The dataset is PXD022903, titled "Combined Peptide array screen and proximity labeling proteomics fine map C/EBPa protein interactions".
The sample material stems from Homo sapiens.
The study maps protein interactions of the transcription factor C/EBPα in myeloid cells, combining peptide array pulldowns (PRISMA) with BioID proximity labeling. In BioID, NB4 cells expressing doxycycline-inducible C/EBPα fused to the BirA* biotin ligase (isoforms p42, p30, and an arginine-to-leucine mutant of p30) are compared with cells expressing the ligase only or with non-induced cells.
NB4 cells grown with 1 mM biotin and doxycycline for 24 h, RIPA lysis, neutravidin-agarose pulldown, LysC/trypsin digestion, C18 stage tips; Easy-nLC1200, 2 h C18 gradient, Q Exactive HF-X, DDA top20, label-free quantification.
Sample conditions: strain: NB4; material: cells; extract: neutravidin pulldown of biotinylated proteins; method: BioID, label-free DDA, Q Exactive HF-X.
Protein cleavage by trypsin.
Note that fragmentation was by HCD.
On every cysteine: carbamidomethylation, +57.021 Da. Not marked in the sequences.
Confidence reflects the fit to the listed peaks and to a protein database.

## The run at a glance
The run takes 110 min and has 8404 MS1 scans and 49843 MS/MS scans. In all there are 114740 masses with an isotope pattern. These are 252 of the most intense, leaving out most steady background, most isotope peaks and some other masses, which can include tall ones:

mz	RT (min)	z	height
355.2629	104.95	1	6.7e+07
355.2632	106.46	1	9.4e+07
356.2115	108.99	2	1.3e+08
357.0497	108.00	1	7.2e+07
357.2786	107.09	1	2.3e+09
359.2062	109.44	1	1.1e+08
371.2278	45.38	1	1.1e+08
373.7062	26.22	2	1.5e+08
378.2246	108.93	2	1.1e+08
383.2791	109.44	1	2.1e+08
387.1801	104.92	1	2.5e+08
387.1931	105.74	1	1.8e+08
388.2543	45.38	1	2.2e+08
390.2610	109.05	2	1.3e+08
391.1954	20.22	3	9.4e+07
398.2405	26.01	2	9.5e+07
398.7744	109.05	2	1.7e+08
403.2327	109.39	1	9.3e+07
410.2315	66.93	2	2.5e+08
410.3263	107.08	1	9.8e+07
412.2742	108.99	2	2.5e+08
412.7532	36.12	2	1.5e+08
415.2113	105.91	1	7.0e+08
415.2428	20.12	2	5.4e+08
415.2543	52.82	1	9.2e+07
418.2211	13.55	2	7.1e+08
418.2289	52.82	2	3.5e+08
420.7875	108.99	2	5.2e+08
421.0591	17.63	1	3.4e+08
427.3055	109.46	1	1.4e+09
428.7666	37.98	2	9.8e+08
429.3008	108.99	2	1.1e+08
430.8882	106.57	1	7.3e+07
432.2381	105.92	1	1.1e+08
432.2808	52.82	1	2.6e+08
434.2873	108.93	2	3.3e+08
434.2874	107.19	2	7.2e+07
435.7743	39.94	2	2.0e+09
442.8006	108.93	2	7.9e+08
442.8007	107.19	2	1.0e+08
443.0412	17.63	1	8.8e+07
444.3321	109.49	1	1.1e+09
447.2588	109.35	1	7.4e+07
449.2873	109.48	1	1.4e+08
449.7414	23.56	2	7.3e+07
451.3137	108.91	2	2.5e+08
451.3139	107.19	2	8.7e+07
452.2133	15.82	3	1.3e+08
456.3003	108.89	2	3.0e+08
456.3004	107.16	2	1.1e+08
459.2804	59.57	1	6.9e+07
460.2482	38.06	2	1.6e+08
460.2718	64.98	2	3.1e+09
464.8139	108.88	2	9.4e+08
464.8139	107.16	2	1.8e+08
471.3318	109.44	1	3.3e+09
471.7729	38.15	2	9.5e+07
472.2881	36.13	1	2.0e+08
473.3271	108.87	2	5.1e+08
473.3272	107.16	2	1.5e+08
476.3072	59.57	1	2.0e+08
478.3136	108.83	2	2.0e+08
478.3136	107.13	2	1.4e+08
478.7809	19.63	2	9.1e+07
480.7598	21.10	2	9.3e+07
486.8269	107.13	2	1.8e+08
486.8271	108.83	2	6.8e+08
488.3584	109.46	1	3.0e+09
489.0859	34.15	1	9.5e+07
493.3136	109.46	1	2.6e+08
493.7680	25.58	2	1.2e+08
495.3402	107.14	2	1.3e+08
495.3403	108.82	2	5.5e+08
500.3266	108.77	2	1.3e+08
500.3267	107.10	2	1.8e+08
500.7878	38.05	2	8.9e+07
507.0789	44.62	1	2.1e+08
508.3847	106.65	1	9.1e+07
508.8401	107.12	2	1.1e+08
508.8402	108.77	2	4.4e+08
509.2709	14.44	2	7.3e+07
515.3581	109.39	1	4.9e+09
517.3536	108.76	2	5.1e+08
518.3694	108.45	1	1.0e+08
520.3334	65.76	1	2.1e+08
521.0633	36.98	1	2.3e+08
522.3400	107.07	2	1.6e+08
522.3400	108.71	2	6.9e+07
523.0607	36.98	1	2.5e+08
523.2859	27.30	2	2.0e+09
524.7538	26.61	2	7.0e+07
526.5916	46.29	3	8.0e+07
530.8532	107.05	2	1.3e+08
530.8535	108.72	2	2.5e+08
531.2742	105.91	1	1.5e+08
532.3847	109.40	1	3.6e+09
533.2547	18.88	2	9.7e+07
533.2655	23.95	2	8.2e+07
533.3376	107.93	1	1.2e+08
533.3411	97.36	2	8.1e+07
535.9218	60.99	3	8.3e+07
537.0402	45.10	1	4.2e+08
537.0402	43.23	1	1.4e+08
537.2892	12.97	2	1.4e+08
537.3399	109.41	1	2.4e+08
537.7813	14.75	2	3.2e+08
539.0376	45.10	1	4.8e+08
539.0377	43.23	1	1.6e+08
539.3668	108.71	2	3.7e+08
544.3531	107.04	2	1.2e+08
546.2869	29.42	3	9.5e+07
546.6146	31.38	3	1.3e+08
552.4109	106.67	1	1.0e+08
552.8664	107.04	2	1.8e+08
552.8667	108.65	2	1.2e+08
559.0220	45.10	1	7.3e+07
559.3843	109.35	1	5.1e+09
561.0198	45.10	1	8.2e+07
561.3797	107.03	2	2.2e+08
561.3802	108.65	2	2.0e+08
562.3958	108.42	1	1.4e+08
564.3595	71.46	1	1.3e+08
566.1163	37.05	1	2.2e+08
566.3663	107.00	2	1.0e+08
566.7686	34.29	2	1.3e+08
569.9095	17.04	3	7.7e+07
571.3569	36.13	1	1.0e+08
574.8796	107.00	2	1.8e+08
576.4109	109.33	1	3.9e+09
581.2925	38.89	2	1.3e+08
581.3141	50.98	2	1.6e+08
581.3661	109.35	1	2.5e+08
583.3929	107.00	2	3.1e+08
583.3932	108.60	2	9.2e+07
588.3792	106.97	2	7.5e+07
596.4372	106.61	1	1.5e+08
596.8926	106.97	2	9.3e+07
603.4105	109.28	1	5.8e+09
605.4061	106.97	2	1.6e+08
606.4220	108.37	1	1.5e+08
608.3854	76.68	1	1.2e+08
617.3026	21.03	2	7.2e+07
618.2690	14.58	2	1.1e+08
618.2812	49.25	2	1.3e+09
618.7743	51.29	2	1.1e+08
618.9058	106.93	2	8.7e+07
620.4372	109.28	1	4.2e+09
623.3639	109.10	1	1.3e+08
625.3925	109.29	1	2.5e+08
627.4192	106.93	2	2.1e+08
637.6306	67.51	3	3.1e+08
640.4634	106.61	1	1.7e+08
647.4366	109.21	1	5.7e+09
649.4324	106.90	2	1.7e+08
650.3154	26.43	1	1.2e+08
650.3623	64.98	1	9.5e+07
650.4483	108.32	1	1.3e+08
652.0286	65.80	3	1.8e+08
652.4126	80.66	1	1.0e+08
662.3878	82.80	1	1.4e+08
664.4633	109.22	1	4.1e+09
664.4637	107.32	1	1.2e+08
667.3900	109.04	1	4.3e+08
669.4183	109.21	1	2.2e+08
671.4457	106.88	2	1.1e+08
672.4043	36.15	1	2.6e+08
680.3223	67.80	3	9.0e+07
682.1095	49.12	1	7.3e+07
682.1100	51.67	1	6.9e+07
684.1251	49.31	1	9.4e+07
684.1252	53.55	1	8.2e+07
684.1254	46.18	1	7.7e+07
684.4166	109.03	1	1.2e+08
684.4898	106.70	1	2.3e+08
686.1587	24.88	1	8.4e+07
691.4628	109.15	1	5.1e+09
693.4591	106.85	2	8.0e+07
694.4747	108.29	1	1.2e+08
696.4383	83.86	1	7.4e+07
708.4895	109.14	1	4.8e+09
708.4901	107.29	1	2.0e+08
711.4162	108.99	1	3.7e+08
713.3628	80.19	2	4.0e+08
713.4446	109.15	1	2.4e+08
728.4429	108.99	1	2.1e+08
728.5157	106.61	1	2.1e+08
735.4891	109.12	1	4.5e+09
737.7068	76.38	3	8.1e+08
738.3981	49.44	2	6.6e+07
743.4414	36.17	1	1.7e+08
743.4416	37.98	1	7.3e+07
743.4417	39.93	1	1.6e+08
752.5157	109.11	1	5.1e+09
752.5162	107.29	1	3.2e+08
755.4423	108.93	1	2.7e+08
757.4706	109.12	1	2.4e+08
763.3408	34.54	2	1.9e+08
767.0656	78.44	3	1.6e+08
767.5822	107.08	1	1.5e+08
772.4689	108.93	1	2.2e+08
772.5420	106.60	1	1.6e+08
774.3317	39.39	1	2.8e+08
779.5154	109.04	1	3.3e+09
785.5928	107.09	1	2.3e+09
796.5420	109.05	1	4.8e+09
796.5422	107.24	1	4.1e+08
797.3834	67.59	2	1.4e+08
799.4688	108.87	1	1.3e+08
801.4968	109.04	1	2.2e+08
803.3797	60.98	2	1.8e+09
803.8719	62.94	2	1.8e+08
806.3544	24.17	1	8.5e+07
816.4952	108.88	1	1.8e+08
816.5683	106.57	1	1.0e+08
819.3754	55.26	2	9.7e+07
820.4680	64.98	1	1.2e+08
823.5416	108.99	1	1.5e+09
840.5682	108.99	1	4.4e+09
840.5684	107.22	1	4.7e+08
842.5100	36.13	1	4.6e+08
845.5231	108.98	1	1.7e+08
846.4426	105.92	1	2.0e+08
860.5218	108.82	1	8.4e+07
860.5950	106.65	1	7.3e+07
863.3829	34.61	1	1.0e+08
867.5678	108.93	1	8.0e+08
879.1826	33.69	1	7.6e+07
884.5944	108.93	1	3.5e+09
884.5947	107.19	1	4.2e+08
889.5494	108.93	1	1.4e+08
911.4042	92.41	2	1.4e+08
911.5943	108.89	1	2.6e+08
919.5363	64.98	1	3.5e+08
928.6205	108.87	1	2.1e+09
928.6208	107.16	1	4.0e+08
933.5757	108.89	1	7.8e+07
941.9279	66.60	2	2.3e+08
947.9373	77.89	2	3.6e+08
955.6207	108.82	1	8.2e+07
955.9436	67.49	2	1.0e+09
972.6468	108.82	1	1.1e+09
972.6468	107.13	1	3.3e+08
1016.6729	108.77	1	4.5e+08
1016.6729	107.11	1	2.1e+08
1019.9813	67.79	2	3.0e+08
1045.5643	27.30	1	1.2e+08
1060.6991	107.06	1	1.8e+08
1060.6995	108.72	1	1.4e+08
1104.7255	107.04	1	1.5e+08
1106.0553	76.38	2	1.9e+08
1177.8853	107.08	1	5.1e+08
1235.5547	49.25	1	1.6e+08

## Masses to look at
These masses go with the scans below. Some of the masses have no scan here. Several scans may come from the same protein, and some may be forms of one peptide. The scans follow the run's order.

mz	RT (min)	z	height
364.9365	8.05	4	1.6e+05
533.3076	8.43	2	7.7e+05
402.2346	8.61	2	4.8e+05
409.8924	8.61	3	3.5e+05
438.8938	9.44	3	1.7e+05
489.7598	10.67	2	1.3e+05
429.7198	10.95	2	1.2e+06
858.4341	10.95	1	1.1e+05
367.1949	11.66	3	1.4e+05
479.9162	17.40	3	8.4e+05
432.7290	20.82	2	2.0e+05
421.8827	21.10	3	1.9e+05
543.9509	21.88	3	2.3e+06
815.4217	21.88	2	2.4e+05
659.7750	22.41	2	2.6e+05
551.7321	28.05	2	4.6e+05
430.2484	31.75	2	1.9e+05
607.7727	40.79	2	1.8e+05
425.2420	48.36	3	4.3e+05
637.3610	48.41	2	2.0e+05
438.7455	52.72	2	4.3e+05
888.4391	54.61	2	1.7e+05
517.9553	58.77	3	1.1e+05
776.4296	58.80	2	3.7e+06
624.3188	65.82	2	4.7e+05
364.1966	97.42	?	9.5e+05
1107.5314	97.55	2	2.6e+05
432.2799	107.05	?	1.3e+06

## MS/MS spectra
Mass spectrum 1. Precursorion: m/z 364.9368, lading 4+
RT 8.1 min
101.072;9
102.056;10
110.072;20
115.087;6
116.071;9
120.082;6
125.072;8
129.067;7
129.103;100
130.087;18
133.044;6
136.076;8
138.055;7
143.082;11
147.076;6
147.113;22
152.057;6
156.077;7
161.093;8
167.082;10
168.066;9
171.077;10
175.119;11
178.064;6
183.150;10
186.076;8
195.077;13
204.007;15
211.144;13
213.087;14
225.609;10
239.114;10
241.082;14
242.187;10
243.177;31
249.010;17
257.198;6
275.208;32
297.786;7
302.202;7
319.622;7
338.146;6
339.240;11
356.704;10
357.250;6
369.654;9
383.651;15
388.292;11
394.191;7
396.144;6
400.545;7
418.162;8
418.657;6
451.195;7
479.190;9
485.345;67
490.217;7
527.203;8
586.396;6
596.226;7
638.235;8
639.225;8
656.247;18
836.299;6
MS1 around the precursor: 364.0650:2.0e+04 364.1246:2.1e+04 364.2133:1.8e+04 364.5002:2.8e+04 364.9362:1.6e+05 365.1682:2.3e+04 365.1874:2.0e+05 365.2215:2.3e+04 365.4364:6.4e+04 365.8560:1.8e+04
Explained peaks:
- a1, 101.072
- imm(E), 102.056
- imm(H), 110.072
- y1-H2O, 129.103
- y1-NH3, 130.087
- imm(C(cam)), 133.044
- y1, 147.113
- b2-NH3, 241.082
- y4++, 243.177
- y2-H2O, 257.198
- y2, 275.208
- b5-H2O++, 319.622
- internal PLK, 339.240
- b6-H2O++, 383.651
- y3, 388.292
- y10+++, 400.545
- b4-NH3, 479.190
- y4, 485.345
- internal THCQ, 527.203
- y5, 586.396
- b5-H2O, 638.235
- b5-NH3, 639.225
- b5, 656.247
First choice: QETHCQSTPLKK (99%)

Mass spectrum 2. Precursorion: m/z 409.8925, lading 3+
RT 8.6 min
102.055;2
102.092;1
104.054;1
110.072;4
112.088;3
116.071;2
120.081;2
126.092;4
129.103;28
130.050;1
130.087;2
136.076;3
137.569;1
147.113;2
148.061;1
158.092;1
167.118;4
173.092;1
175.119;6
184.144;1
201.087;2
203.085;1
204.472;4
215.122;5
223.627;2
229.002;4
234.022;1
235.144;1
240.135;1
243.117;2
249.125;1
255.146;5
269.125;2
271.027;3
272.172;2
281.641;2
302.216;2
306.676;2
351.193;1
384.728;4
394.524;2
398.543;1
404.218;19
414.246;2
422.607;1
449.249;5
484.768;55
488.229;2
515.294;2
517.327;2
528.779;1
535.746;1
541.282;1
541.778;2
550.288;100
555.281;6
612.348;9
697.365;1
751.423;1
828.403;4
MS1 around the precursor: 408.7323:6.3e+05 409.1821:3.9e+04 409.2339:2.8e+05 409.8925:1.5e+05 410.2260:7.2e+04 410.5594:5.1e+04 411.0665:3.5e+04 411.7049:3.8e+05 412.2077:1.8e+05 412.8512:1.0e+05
Explained peaks:
- imm(E), 102.055
- imm(M), 104.054
- imm(R-NH3), 112.088
- y1-NH3, 158.092
- internal TA, 173.092
- y1, 175.119
- internal AE, 201.087
- internal MA, 203.085
- internal AAP, 240.135
- b2-NH3, 243.117
- y2-NH3, 255.146
- y2, 272.172
- y6++, 306.676
- y7++, 384.728
- precursor-NH3+++, 404.218
- y4, 414.246
- y8++, 449.249
- y9++, 484.768
- internal MAER, 488.229
- y5, 515.294
- y10-H2O++, 541.282
- y10-NH3++, 541.778
- y10++, 550.288
- y6, 612.348
- y7-NH3, 751.423
First choice: KMAERPTAAPR (99%)

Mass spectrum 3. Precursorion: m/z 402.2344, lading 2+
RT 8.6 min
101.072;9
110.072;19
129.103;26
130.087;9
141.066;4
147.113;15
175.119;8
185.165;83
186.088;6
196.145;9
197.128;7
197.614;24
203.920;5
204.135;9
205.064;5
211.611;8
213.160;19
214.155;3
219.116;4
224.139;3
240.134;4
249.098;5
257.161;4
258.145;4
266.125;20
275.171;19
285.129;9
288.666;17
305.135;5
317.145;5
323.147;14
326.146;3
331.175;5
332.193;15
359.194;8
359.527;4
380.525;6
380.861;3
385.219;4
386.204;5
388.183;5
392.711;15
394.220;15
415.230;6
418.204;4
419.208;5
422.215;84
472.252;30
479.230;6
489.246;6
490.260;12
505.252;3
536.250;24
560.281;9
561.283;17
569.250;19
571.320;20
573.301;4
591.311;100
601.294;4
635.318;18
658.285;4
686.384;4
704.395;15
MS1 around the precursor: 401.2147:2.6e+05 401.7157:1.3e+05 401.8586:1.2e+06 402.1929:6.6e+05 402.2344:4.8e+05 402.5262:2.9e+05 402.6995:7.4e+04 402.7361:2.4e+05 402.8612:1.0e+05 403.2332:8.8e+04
Explained peaks:
- imm(Q), 101.072
- y1-H2O, 129.103
- y1-NH3, 130.087
- y1, 147.113
- a2, 185.165
- y2, 204.135
- b2, 213.160
- y3-H2O, 257.161
- y3-NH3, 258.145
- y3, 275.171
- internal TSQ, 317.145
- y4-H2O, 385.219
- y4-NH3, 386.204
- internal TSQA, 388.183
- y5-H2O, 472.252
- y5, 490.260
- y6-H2O, 573.301
- y6, 591.311
- y7-H2O, 686.384
- y7, 704.395
First choice: VITSQAGK (99%)

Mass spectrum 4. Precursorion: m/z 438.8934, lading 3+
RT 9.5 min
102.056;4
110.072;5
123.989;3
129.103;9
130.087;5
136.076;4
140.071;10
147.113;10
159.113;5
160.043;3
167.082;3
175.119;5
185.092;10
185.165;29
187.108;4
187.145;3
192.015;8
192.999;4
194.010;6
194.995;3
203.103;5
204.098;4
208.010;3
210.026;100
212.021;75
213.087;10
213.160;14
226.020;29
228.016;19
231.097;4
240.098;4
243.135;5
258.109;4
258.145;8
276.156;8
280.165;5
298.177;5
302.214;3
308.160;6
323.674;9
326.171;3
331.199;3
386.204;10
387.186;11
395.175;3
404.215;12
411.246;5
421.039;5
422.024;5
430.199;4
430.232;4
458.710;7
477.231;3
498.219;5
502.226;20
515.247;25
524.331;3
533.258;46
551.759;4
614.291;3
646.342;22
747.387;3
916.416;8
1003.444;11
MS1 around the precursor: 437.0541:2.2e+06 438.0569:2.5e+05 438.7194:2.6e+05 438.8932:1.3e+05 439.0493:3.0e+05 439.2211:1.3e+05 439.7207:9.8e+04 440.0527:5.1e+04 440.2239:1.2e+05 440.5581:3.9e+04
Explained peaks:
- imm(E), 102.056
- imm(H), 110.072
- y1-H2O, 129.103
- y1-NH3, 130.087
- y1, 147.113
- a2, 185.165
- b2, 213.160
- y2-H2O, 258.145
- y2, 276.156
- y8++, 430.199
- y9++, 458.710
- y4, 477.231
- y10++, 502.226
- y11++, 551.759
- y5, 614.291
- y9, 916.416
- y10, 1003.444
First choice: VLVSGGSTHNSEK (99%)
Further peaks fit a co-eluting peptide: ETIEQEK [z=2] - b2 231.097, y3 404.215, y4 533.258, y5 646.342, y6 747.387

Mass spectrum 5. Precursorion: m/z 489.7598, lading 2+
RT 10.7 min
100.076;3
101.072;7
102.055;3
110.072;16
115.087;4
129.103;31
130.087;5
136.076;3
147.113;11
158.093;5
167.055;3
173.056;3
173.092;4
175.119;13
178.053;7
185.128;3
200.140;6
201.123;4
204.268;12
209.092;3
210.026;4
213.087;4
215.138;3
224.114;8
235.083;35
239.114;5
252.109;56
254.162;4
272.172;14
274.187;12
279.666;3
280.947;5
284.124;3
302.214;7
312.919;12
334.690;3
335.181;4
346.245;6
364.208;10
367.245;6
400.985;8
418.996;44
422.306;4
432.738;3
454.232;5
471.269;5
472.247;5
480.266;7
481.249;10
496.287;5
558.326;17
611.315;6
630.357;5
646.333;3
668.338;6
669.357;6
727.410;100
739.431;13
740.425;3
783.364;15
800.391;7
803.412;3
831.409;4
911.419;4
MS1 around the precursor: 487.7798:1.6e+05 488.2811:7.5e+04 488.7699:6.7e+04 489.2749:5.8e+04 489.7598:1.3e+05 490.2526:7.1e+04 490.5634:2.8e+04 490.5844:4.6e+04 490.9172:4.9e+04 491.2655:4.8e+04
Explained peaks:
- imm(E), 102.055
- imm(H), 110.072
- y1-NH3, 158.093
- y1, 175.119
- a2, 224.114
- b2-NH3, 235.083
- b2, 252.109
- y2, 274.187
- y7++, 364.208
- y8++, 432.738
- internal PGVAE, 454.232
- precursor-NH3++, 481.249
- y6, 630.357
- y7, 727.410
First choice: NHPGVAEVR (99%)

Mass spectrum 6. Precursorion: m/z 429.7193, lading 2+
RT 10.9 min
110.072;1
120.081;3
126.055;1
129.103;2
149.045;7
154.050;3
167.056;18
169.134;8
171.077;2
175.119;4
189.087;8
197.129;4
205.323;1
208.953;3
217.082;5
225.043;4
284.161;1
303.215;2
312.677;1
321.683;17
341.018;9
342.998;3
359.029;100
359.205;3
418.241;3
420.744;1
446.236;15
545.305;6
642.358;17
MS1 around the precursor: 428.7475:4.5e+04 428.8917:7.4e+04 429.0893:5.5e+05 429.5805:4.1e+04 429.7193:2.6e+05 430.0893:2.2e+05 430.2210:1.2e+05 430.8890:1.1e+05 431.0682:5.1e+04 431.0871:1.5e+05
Explained peaks:
- y1, 175.119
- a2, 189.087
- b2, 217.082
- internal PVS, 284.161
- y6-H2O++, 312.677
- y6++, 321.683
- y3, 359.205
- y4, 446.236
- y5, 545.305
- y6, 642.358
First choice: SEPVSPSR (99%)

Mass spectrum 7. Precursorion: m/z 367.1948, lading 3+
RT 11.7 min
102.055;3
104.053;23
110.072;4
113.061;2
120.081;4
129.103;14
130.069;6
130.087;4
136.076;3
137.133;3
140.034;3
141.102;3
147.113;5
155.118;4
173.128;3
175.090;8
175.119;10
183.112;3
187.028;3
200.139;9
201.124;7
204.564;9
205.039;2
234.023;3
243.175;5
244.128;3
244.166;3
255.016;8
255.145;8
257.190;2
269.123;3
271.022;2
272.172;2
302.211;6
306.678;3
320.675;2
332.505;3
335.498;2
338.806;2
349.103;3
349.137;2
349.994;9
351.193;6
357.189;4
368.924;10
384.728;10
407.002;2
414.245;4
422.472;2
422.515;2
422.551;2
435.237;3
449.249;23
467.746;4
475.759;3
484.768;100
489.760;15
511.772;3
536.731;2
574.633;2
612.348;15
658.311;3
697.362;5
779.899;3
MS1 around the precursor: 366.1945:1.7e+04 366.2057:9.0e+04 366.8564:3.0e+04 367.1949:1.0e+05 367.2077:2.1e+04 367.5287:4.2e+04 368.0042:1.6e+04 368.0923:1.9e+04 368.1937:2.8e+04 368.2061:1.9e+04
Compared with scan 2, the neutral mass is about 128.09 Da lighter. Shared peaks include scan 2's y1, y2, y4, y6, y6++, y7++, y8++ and y9++.
Explained peaks:
- imm(E), 102.055
- imm(M), 104.053
- a2, 175.090
- y1, 175.119
- internal TAA, 244.128
- y2-NH3, 255.145
- y2, 272.172
- y6++, 306.678
- internal AER, 357.189
- y7++, 384.728
- y4, 414.245
- y8++, 449.249
- y9-H2O++, 475.759
- y9++, 484.768
- y6, 612.348
First choice: MAERPTAAPR (99%)

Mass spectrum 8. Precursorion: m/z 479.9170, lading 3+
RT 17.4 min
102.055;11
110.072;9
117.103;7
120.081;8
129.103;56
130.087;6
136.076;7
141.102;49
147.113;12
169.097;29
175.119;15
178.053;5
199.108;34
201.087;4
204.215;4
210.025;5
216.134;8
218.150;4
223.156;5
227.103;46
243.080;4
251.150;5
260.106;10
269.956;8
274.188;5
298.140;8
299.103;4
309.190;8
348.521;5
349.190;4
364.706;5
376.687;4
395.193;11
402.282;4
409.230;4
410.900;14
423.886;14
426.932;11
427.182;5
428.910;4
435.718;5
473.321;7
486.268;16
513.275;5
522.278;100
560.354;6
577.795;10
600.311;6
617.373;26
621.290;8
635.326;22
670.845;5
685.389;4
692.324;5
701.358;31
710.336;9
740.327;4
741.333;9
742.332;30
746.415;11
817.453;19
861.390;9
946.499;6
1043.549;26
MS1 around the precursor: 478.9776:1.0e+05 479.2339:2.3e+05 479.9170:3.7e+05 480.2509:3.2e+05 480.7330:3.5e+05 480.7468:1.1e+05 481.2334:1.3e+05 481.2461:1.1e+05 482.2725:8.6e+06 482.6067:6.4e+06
Explained peaks:
- imm(E), 102.055
- a2, 141.102
- b2, 169.097
- y1, 175.119
- internal PE-CO, 199.108
- internal EA, 201.087
- internal PE, 227.103
- internal APE, 298.140
- y6++, 309.190
- y7-H2O++, 364.706
- b4, 395.193
- y3, 402.282
- y8++, 409.230
- y12+++, 423.886
- internal EPEA, 427.182
- y4, 473.321
- y10-H2O++, 513.275
- y10++, 522.278
- y5, 560.354
- y11-H2O++, 577.795
- y6, 617.373
- b6, 621.290
- y12++, 635.326
- y13++, 670.845
- b7, 692.324
- y7, 746.415
- y8, 817.453
- y9, 946.499
- y10, 1043.549
First choice: PAPEPEAEGSAVKR (99%)

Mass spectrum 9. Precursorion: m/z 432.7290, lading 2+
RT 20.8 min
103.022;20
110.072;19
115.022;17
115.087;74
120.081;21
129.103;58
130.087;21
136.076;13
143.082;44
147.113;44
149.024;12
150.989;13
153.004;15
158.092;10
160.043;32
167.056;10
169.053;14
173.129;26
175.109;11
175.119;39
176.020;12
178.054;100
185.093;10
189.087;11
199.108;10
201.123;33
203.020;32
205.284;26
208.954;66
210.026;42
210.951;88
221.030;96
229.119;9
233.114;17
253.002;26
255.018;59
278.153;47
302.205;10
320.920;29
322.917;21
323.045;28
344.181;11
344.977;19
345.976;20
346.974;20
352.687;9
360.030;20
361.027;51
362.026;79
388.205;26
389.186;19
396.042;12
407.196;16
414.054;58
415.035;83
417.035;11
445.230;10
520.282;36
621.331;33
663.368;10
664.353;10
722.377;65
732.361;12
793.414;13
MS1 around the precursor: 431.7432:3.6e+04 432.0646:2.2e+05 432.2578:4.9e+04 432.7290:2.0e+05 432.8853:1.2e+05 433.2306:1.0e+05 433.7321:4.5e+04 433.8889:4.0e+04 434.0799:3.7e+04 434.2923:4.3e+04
Explained peaks:
- a2, 115.087
- y1-H2O, 129.103
- y1-NH3, 130.087
- b2, 143.082
- y1, 147.113
- y2, 278.153
- internal TIE, 344.181
- y6-H2O++, 352.687
- y7-H2O++, 388.205
- y3-H2O, 389.186
- y3, 407.196
- internal TTIE, 445.230
- y4, 520.282
- y5, 621.331
- y6, 722.377
- y7, 793.414
First choice: AATTIEMK (99%)

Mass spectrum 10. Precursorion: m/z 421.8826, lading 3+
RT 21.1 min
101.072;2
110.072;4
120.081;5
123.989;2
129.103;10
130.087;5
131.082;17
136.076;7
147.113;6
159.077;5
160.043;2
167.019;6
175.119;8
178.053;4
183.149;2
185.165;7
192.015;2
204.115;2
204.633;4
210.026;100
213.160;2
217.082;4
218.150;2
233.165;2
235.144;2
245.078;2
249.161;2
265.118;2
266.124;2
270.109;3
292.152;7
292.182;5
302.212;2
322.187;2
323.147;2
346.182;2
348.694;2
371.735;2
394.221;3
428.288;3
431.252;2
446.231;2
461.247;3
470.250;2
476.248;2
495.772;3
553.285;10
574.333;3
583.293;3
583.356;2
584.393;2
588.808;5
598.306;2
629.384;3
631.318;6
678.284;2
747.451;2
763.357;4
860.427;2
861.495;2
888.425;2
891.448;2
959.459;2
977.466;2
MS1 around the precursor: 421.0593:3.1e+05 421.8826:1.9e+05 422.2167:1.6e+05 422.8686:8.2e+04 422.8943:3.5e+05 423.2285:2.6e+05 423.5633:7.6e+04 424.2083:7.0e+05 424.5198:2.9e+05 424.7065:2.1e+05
Explained peaks:
- y1-H2O, 129.103
- y1-NH3, 130.087
- a2, 131.082
- imm(Y), 136.076
- y1, 147.113
- b2, 159.077
- y2, 218.150
- y4, 428.288
- y7++, 431.252
- y8++, 495.772
- y9++, 553.285
- y5, 584.393
- y10++, 588.808
- y6, 747.451
- y7, 861.495
First choice: SADENYRPLAK (99%)

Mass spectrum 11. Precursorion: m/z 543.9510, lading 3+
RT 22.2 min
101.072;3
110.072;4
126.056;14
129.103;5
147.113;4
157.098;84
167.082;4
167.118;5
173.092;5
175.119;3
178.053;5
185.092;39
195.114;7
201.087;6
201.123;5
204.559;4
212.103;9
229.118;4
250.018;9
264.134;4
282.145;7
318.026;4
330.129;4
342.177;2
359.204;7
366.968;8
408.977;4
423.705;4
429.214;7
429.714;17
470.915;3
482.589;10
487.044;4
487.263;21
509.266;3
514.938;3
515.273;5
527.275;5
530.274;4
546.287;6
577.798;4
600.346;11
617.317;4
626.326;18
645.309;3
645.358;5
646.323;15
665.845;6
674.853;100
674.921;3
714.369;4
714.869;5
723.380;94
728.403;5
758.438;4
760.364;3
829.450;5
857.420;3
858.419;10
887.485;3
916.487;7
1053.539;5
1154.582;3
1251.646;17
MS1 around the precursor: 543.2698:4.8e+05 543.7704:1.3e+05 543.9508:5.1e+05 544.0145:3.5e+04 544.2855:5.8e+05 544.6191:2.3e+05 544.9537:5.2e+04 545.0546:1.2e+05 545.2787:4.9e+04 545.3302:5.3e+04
Explained peaks:
- imm(Q), 101.072
- imm(H), 110.072
- a2, 157.098
- b2-H2O, 167.082
- internal PP-CO, 167.118
- y1, 175.119
- b2, 185.092
- internal PP, 195.114
- b3-H2O, 264.134
- b3, 282.145
- y3-NH3, 342.177
- y3, 359.204
- y14+++, 482.589
- y5, 487.263
- y15+++, 514.938
- y15+++ isotope, 515.273
- y10++, 527.275
- internal PPPTH, 530.274
- y11++, 577.798
- y6, 600.346
- y12-H2O++, 617.317
- y12++, 626.326
- y13-H2O++, 665.845
- y13++, 674.853
- y14-NH3++, 714.869
- y14++, 723.380
- y7, 728.403
- y8, 829.450
- y9, 916.487
- y10, 1053.539
- y11, 1154.582
- y12, 1251.646
First choice: SPPPPTHSTQLGAPSR (99%)

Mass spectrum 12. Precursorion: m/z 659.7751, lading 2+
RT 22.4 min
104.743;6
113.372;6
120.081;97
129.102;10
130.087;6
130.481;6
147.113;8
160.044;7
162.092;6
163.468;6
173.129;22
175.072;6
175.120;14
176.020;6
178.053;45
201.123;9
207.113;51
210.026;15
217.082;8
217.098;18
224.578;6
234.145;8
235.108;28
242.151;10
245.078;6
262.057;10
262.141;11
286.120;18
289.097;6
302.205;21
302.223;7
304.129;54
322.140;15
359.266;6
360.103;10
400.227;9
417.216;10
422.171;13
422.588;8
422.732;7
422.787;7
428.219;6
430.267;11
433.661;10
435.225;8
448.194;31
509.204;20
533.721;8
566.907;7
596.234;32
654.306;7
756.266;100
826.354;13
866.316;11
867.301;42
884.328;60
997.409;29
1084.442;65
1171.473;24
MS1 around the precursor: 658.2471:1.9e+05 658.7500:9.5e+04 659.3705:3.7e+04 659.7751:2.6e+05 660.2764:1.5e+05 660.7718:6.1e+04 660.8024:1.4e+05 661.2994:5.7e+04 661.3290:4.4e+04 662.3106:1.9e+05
Explained peaks:
- imm(F), 120.081
- y1-H2O, 129.102
- y1-NH3, 130.087
- y1, 147.113
- internal SL-CO, 173.129
- internal SS, 175.072
- internal SL, 201.123
- a2, 207.113
- b2-H2O, 217.098
- b2, 235.108
- internal LQ, 242.151
- y2, 262.141
- internal QC, 289.097
- b3-H2O, 304.129
- b3, 322.140
- b4-H2O, 417.216
- y3, 422.171
- y7-H2O++, 433.661
- b4, 435.225
- y4, 509.204
- y9-H2O++, 533.721
- y5, 596.234
- y6, 756.266
- y7-H2O, 866.316
- y7-NH3, 867.301
- y7, 884.328
- y8, 997.409
- y9, 1084.442
- y10, 1171.473
First choice: FSSLQCSSCDK (99%)

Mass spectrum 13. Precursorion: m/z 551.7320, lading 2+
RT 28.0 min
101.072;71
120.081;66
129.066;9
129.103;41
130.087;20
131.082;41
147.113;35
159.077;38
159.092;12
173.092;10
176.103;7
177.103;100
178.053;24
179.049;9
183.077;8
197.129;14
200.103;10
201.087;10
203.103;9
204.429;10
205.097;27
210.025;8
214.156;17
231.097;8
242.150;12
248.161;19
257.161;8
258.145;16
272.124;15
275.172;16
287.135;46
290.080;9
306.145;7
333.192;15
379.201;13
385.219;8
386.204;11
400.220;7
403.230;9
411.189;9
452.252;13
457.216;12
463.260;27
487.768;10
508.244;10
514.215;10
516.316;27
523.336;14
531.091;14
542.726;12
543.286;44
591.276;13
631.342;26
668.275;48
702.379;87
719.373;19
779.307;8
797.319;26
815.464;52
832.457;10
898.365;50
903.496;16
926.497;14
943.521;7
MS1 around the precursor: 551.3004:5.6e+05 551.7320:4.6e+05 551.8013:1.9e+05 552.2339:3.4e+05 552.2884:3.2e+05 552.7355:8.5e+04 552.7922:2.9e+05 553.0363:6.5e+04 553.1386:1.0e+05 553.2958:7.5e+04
Explained peaks:
- imm(F), 120.081
- y1-H2O, 129.103
- y1-NH3, 130.087
- y1, 147.113
- a2, 177.103
- b2, 205.097
- y2, 248.161
- b3, 306.145
- y3, 379.201
- y4, 508.244
- y8-H2O++, 514.215
- precursor-H2O++, 542.726
- y5, 668.275
- y6-H2O, 779.307
- y6, 797.319
- y7, 898.365
First choice: GFTECEMTK (99%)
Further peaks fit a co-eluting peptide: EAALKEEWK [z=2] - b2 201.087, b3 272.124, y2 333.192, y4 591.276, y5 719.373, y6 832.457, y7 903.496

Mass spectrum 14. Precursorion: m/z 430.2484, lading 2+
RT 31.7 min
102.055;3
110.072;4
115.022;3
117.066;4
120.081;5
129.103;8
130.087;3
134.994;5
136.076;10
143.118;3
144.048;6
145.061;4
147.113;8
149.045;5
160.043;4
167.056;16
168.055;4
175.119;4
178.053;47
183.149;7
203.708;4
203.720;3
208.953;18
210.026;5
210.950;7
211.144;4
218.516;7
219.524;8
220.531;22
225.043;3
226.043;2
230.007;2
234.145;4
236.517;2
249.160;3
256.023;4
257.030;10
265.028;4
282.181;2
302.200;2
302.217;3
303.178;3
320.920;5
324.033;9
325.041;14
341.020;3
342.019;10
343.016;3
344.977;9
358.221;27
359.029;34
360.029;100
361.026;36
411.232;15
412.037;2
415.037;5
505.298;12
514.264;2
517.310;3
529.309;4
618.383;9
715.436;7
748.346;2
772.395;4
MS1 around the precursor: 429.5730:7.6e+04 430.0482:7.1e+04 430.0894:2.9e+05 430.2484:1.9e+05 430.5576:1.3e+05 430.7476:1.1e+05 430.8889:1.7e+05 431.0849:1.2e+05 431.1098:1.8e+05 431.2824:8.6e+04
Explained peaks:
- a2, 117.066
- y1-H2O, 129.103
- y1-NH3, 130.087
- b2, 145.061
- y1, 147.113
- y2, 234.145
- y7++, 358.221
- y5, 505.298
- y6, 618.383
- y7, 715.436
First choice: GSPLASISK (90%)

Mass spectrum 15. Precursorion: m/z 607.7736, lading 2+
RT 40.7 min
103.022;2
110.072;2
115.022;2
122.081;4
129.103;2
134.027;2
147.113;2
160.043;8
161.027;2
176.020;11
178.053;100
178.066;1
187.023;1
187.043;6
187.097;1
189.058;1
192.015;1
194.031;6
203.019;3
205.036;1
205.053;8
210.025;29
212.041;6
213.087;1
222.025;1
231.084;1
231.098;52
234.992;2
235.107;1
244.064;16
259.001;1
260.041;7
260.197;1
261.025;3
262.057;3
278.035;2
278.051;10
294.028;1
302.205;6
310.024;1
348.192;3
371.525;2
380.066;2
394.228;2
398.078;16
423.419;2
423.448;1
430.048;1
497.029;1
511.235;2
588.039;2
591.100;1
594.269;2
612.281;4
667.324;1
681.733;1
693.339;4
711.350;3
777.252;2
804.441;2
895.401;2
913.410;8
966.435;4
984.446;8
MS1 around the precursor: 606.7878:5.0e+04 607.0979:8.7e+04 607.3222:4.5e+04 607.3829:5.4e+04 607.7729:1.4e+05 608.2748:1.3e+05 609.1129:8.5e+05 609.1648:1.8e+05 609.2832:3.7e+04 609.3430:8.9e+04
Explained peaks:
- imm(H), 110.072
- y2-H2O, 213.087
- y2, 231.098
- b4, 511.235
- b5-H2O, 594.269
- b5, 612.281
- b6-H2O, 693.339
- b6, 711.350
- b8-H2O, 895.401
- b8, 913.410
- b9-H2O, 966.435
- b9, 984.446
First choice: MEIHTVSDAPD (99%)

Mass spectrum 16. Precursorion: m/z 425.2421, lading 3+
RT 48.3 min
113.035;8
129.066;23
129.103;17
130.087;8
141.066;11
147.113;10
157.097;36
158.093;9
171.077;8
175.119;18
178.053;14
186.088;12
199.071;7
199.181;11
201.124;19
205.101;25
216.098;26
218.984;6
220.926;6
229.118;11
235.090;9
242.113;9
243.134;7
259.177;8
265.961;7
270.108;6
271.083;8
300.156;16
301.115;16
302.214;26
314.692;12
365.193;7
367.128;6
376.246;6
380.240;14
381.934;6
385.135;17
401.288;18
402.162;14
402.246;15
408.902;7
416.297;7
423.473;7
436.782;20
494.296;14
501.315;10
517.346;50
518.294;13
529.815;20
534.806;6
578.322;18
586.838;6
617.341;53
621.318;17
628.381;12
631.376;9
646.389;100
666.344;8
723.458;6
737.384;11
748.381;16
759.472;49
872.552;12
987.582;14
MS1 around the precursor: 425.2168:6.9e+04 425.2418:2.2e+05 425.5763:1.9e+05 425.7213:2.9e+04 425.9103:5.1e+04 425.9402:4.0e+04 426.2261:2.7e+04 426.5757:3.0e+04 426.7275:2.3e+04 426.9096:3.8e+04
Explained peaks:
- y1-H2O, 129.103
- y1-NH3, 130.087
- y1, 147.113
- internal NA-CO, 158.093
- internal NA, 186.088
- b2-NH3, 199.071
- internal DI-CO, 201.124
- b2, 216.098
- internal DI, 229.118
- internal IE, 243.134
- y4++, 259.177
- b3-NH3, 270.108
- internal ADI, 300.156
- internal NAD, 301.115
- y5-H2O++, 314.692
- y6++, 380.240
- b4-NH3, 385.135
- b4, 402.162
- y3, 416.297
- y7++, 436.782
- y8++, 494.296
- y4, 517.346
- y9++, 529.815
- y10-NH3++, 578.322
- y10++, 586.838
- y5-H2O, 628.381
- y5, 646.389
- y6, 759.472
- y7, 872.552
- y8, 987.582
First choice: TNADIIETLRK (99%)

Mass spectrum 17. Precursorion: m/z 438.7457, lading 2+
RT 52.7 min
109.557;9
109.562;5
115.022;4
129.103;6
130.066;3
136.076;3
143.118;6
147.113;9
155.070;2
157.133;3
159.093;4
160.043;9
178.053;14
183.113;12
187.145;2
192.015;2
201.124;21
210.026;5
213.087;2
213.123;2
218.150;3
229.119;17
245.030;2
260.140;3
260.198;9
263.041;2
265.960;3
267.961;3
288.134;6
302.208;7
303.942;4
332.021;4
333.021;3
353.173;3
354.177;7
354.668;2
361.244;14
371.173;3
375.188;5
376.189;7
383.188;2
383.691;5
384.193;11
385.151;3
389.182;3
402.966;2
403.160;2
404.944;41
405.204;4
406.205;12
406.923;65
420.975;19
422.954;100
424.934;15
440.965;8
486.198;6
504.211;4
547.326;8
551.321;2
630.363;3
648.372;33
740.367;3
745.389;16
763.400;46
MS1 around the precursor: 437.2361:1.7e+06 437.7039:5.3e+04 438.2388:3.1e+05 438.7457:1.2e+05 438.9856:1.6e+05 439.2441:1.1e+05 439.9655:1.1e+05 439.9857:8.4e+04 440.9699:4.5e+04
Explained peaks:
- y1-H2O, 129.103
- y1, 147.113
- imm(W), 159.093
- a2, 201.124
- b2, 229.119
- y2, 260.198
- y3, 361.244
- internal TWT-H2O, 371.173
- internal DTW-H2O, 385.151
- internal TWT, 389.182
- internal DTW, 403.160
- internal DTWT, 504.211
- y4, 547.326
- y5-H2O, 630.363
- y5, 648.372
- y6-H2O, 745.389
- y6, 763.400
First choice: LDTWTLK (99%)

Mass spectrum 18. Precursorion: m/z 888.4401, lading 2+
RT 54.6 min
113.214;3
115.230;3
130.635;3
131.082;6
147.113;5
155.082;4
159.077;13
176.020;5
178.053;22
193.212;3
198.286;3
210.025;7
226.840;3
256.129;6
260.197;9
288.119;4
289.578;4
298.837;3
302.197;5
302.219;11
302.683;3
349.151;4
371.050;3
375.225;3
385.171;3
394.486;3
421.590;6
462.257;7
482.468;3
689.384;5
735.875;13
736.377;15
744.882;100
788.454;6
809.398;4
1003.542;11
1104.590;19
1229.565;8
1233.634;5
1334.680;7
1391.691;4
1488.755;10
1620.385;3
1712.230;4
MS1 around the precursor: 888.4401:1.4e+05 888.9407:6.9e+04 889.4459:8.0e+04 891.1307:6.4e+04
Explained peaks:
- a2, 131.082
- y1, 147.113
- internal PG, 155.082
- b2, 159.077
- internal PGT, 256.129
- y2, 260.197
- b3, 288.119
- y3, 375.225
- b4, 385.171
- y4, 462.257
- y6, 689.384
- y14-H2O++, 735.875
- y14-H2O++ isotope, 736.377
- y14++, 744.882
- y7, 788.454
- y15++, 809.398
- y9, 1003.542
- y10, 1104.590
- y11, 1233.634
- y12, 1334.680
- y13, 1391.691
- y14, 1488.755
First choice: SAEPGTETSQVNLSDLK (99%)

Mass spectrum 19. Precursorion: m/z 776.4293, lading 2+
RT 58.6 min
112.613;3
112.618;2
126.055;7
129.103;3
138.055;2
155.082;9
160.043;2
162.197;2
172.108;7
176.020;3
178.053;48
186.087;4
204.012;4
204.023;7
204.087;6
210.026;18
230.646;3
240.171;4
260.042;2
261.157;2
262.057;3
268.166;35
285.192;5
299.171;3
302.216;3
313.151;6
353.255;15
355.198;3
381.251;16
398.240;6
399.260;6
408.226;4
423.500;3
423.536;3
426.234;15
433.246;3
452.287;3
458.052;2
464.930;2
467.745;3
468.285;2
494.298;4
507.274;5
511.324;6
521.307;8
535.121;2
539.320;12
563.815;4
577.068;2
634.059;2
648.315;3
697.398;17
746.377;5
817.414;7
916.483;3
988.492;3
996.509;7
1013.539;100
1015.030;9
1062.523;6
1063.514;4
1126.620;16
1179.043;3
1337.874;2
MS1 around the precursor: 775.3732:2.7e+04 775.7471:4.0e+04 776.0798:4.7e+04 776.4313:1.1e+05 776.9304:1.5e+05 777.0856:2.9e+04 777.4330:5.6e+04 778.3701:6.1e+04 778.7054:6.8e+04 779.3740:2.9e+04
Explained peaks:
- y1-H2O, 129.103
- internal PG, 155.082
- internal AN, 186.087
- y2, 261.157
- internal PGL, 268.166
- b4, 313.151
- internal SPGL, 355.198
- internal PGLL, 381.251
- a5, 398.240
- b5-H2O, 408.226
- b5, 426.234
- y10++, 507.274
- a6, 511.324
- b6-H2O, 521.307
- b6, 539.320
- y11++, 563.815
- y14++, 697.398
- y7, 746.377
- y8, 817.414
- y9, 916.483
- y10-NH3, 996.509
- y10, 1013.539
- y11, 1126.620
First choice: ASPGLLPVANGNSLNK (99%)

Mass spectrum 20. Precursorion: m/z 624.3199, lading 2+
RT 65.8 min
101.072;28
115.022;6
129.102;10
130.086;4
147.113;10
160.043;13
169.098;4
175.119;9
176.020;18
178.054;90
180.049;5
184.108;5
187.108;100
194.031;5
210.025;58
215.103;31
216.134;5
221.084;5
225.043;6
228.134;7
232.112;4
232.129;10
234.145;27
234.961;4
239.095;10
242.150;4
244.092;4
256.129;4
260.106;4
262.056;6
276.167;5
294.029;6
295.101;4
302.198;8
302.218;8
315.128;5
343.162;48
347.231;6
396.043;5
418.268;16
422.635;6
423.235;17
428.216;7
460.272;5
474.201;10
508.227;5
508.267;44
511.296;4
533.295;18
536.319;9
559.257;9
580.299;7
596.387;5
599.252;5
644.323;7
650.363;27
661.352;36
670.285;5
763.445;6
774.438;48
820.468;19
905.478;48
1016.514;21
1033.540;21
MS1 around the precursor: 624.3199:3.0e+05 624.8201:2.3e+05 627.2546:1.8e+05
Explained peaks:
- imm(Q), 101.072
- y1-H2O, 129.102
- y1-NH3, 130.086
- y1, 147.113
- a2, 187.108
- b2, 215.103
- y2-H2O, 216.134
- internal VQ, 228.134
- internal QM-CO, 232.112
- y2, 234.145
- internal LQ, 242.150
- internal QD, 244.092
- internal QM, 260.106
- internal QDA, 315.128
- b3, 343.162
- y3, 347.231
- y4, 418.268
- internal LQDA, 428.216
- b4, 474.201
- y9-H2O++, 508.267
- y5, 533.295
- y6-NH3, 644.323
- y6, 661.352
- y7, 774.438
- y8, 905.478
- y9-NH3, 1016.514
- y9, 1033.540
First choice: DVQMLQDAISK (99%)

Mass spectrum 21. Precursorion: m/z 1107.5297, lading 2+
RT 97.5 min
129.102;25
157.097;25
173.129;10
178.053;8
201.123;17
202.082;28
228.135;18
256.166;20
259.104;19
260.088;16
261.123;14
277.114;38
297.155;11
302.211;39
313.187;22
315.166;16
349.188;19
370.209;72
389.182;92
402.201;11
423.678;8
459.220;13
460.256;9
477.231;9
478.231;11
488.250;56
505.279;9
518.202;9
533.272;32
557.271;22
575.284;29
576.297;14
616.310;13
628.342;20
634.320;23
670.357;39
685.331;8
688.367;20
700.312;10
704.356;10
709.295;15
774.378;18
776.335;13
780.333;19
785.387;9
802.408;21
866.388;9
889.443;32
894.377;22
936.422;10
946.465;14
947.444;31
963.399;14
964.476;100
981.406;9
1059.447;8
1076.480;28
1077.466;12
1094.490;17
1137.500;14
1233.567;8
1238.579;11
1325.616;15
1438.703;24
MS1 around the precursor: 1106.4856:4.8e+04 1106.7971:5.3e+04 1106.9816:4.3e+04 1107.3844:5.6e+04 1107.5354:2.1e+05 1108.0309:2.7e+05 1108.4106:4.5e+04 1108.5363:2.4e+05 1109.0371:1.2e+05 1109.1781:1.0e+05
Explained peaks:
- b6-H2O, 557.271
- b6, 575.284
- b8, 889.443
- b11, 1325.616
- b12, 1438.703
First choice: AVASM(+15.99)VWKECFLQDPFNR (60%)

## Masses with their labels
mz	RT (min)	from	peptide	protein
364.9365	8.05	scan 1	QETHCQSTPLKK	ANLN
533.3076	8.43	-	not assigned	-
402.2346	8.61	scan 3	VITSQAGK	MEF2D
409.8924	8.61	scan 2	KMAERPTAAPR	ANLN
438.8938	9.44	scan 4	VLVSGGSTHNSEK	NSD1
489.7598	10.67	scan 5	NHPGVAEVR	ZBTB34
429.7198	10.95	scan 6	SEPVSPSR	MEF2D
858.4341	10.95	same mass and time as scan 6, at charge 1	SEPVSPSR	MEF2D
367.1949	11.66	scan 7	MAERPTAAPR	ANLN
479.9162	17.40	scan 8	PAPEPEAEGSAVKR	MEF2D
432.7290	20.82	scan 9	AATTIEMK	PPWD1
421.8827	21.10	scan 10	SADENYRPLAK	PCM1
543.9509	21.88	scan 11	SPPPPTHSTQLGAPSR	MEF2D
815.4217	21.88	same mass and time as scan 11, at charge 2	SPPPPTHSTQLGAPSR	MEF2D
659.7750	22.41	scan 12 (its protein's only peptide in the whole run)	FSSLQCSSCDK	ZBTB40 (rests on one peptide)
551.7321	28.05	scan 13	GFTECEMTK	ANLN
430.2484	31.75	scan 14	GSPLASISK	NSD1
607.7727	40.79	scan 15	MEIHTVSDAPD	ZBTB34
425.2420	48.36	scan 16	TNADIIETLRK	MEF2D
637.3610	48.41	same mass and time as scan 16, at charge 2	TNADIIETLRK	MEF2D
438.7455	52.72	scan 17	LDTWTLK	MEF2D
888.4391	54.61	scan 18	SAEPGTETSQVNLSDLK	NSD1
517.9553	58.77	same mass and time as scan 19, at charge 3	ASPGLLPVANGNSLNK	MEF2D
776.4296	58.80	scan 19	ASPGLLPVANGNSLNK	MEF2D
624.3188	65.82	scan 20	DVQMLQDAISK	CDC37
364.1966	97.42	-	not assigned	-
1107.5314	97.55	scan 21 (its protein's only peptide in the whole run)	AVASM(+15.99)VWKECFLQDPFNR (uncertain)	MIPEP, if the peptide is right (rests on one peptide)
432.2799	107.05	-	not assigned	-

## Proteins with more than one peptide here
- Scans 1, 2, 7 and 13: 4 peptides of Anillin (ANLN, Q9NQW6). These scans cover residues 22-32, 465-476 and 508-516 of its 1124 residues.
- Scans 3, 6, 8, 11, 16, 17 and 19: 7 peptides of Myocyte-specific enhancer factor 2D (MEF2D, Q14814). These scans cover residues 80-90, 230-245, 251-266, 272-279, 440-447, 499-512 and 515-521 of its 521 residues.
- Scans 4, 14 and 18: 3 peptides of Histone-lysine N-methyltransferase, H3 lysine-36 specific (NSD1, Q96L73). These scans cover residues 718-734, 821-829 and 955-967 of its 2696 residues.
- Scans 5 and 15: 2 peptides of Zinc finger and BTB domain-containing protein 34 (ZBTB34, Q8NCN2). These scans cover residues 450-458 and 490-500 of its 500 residues.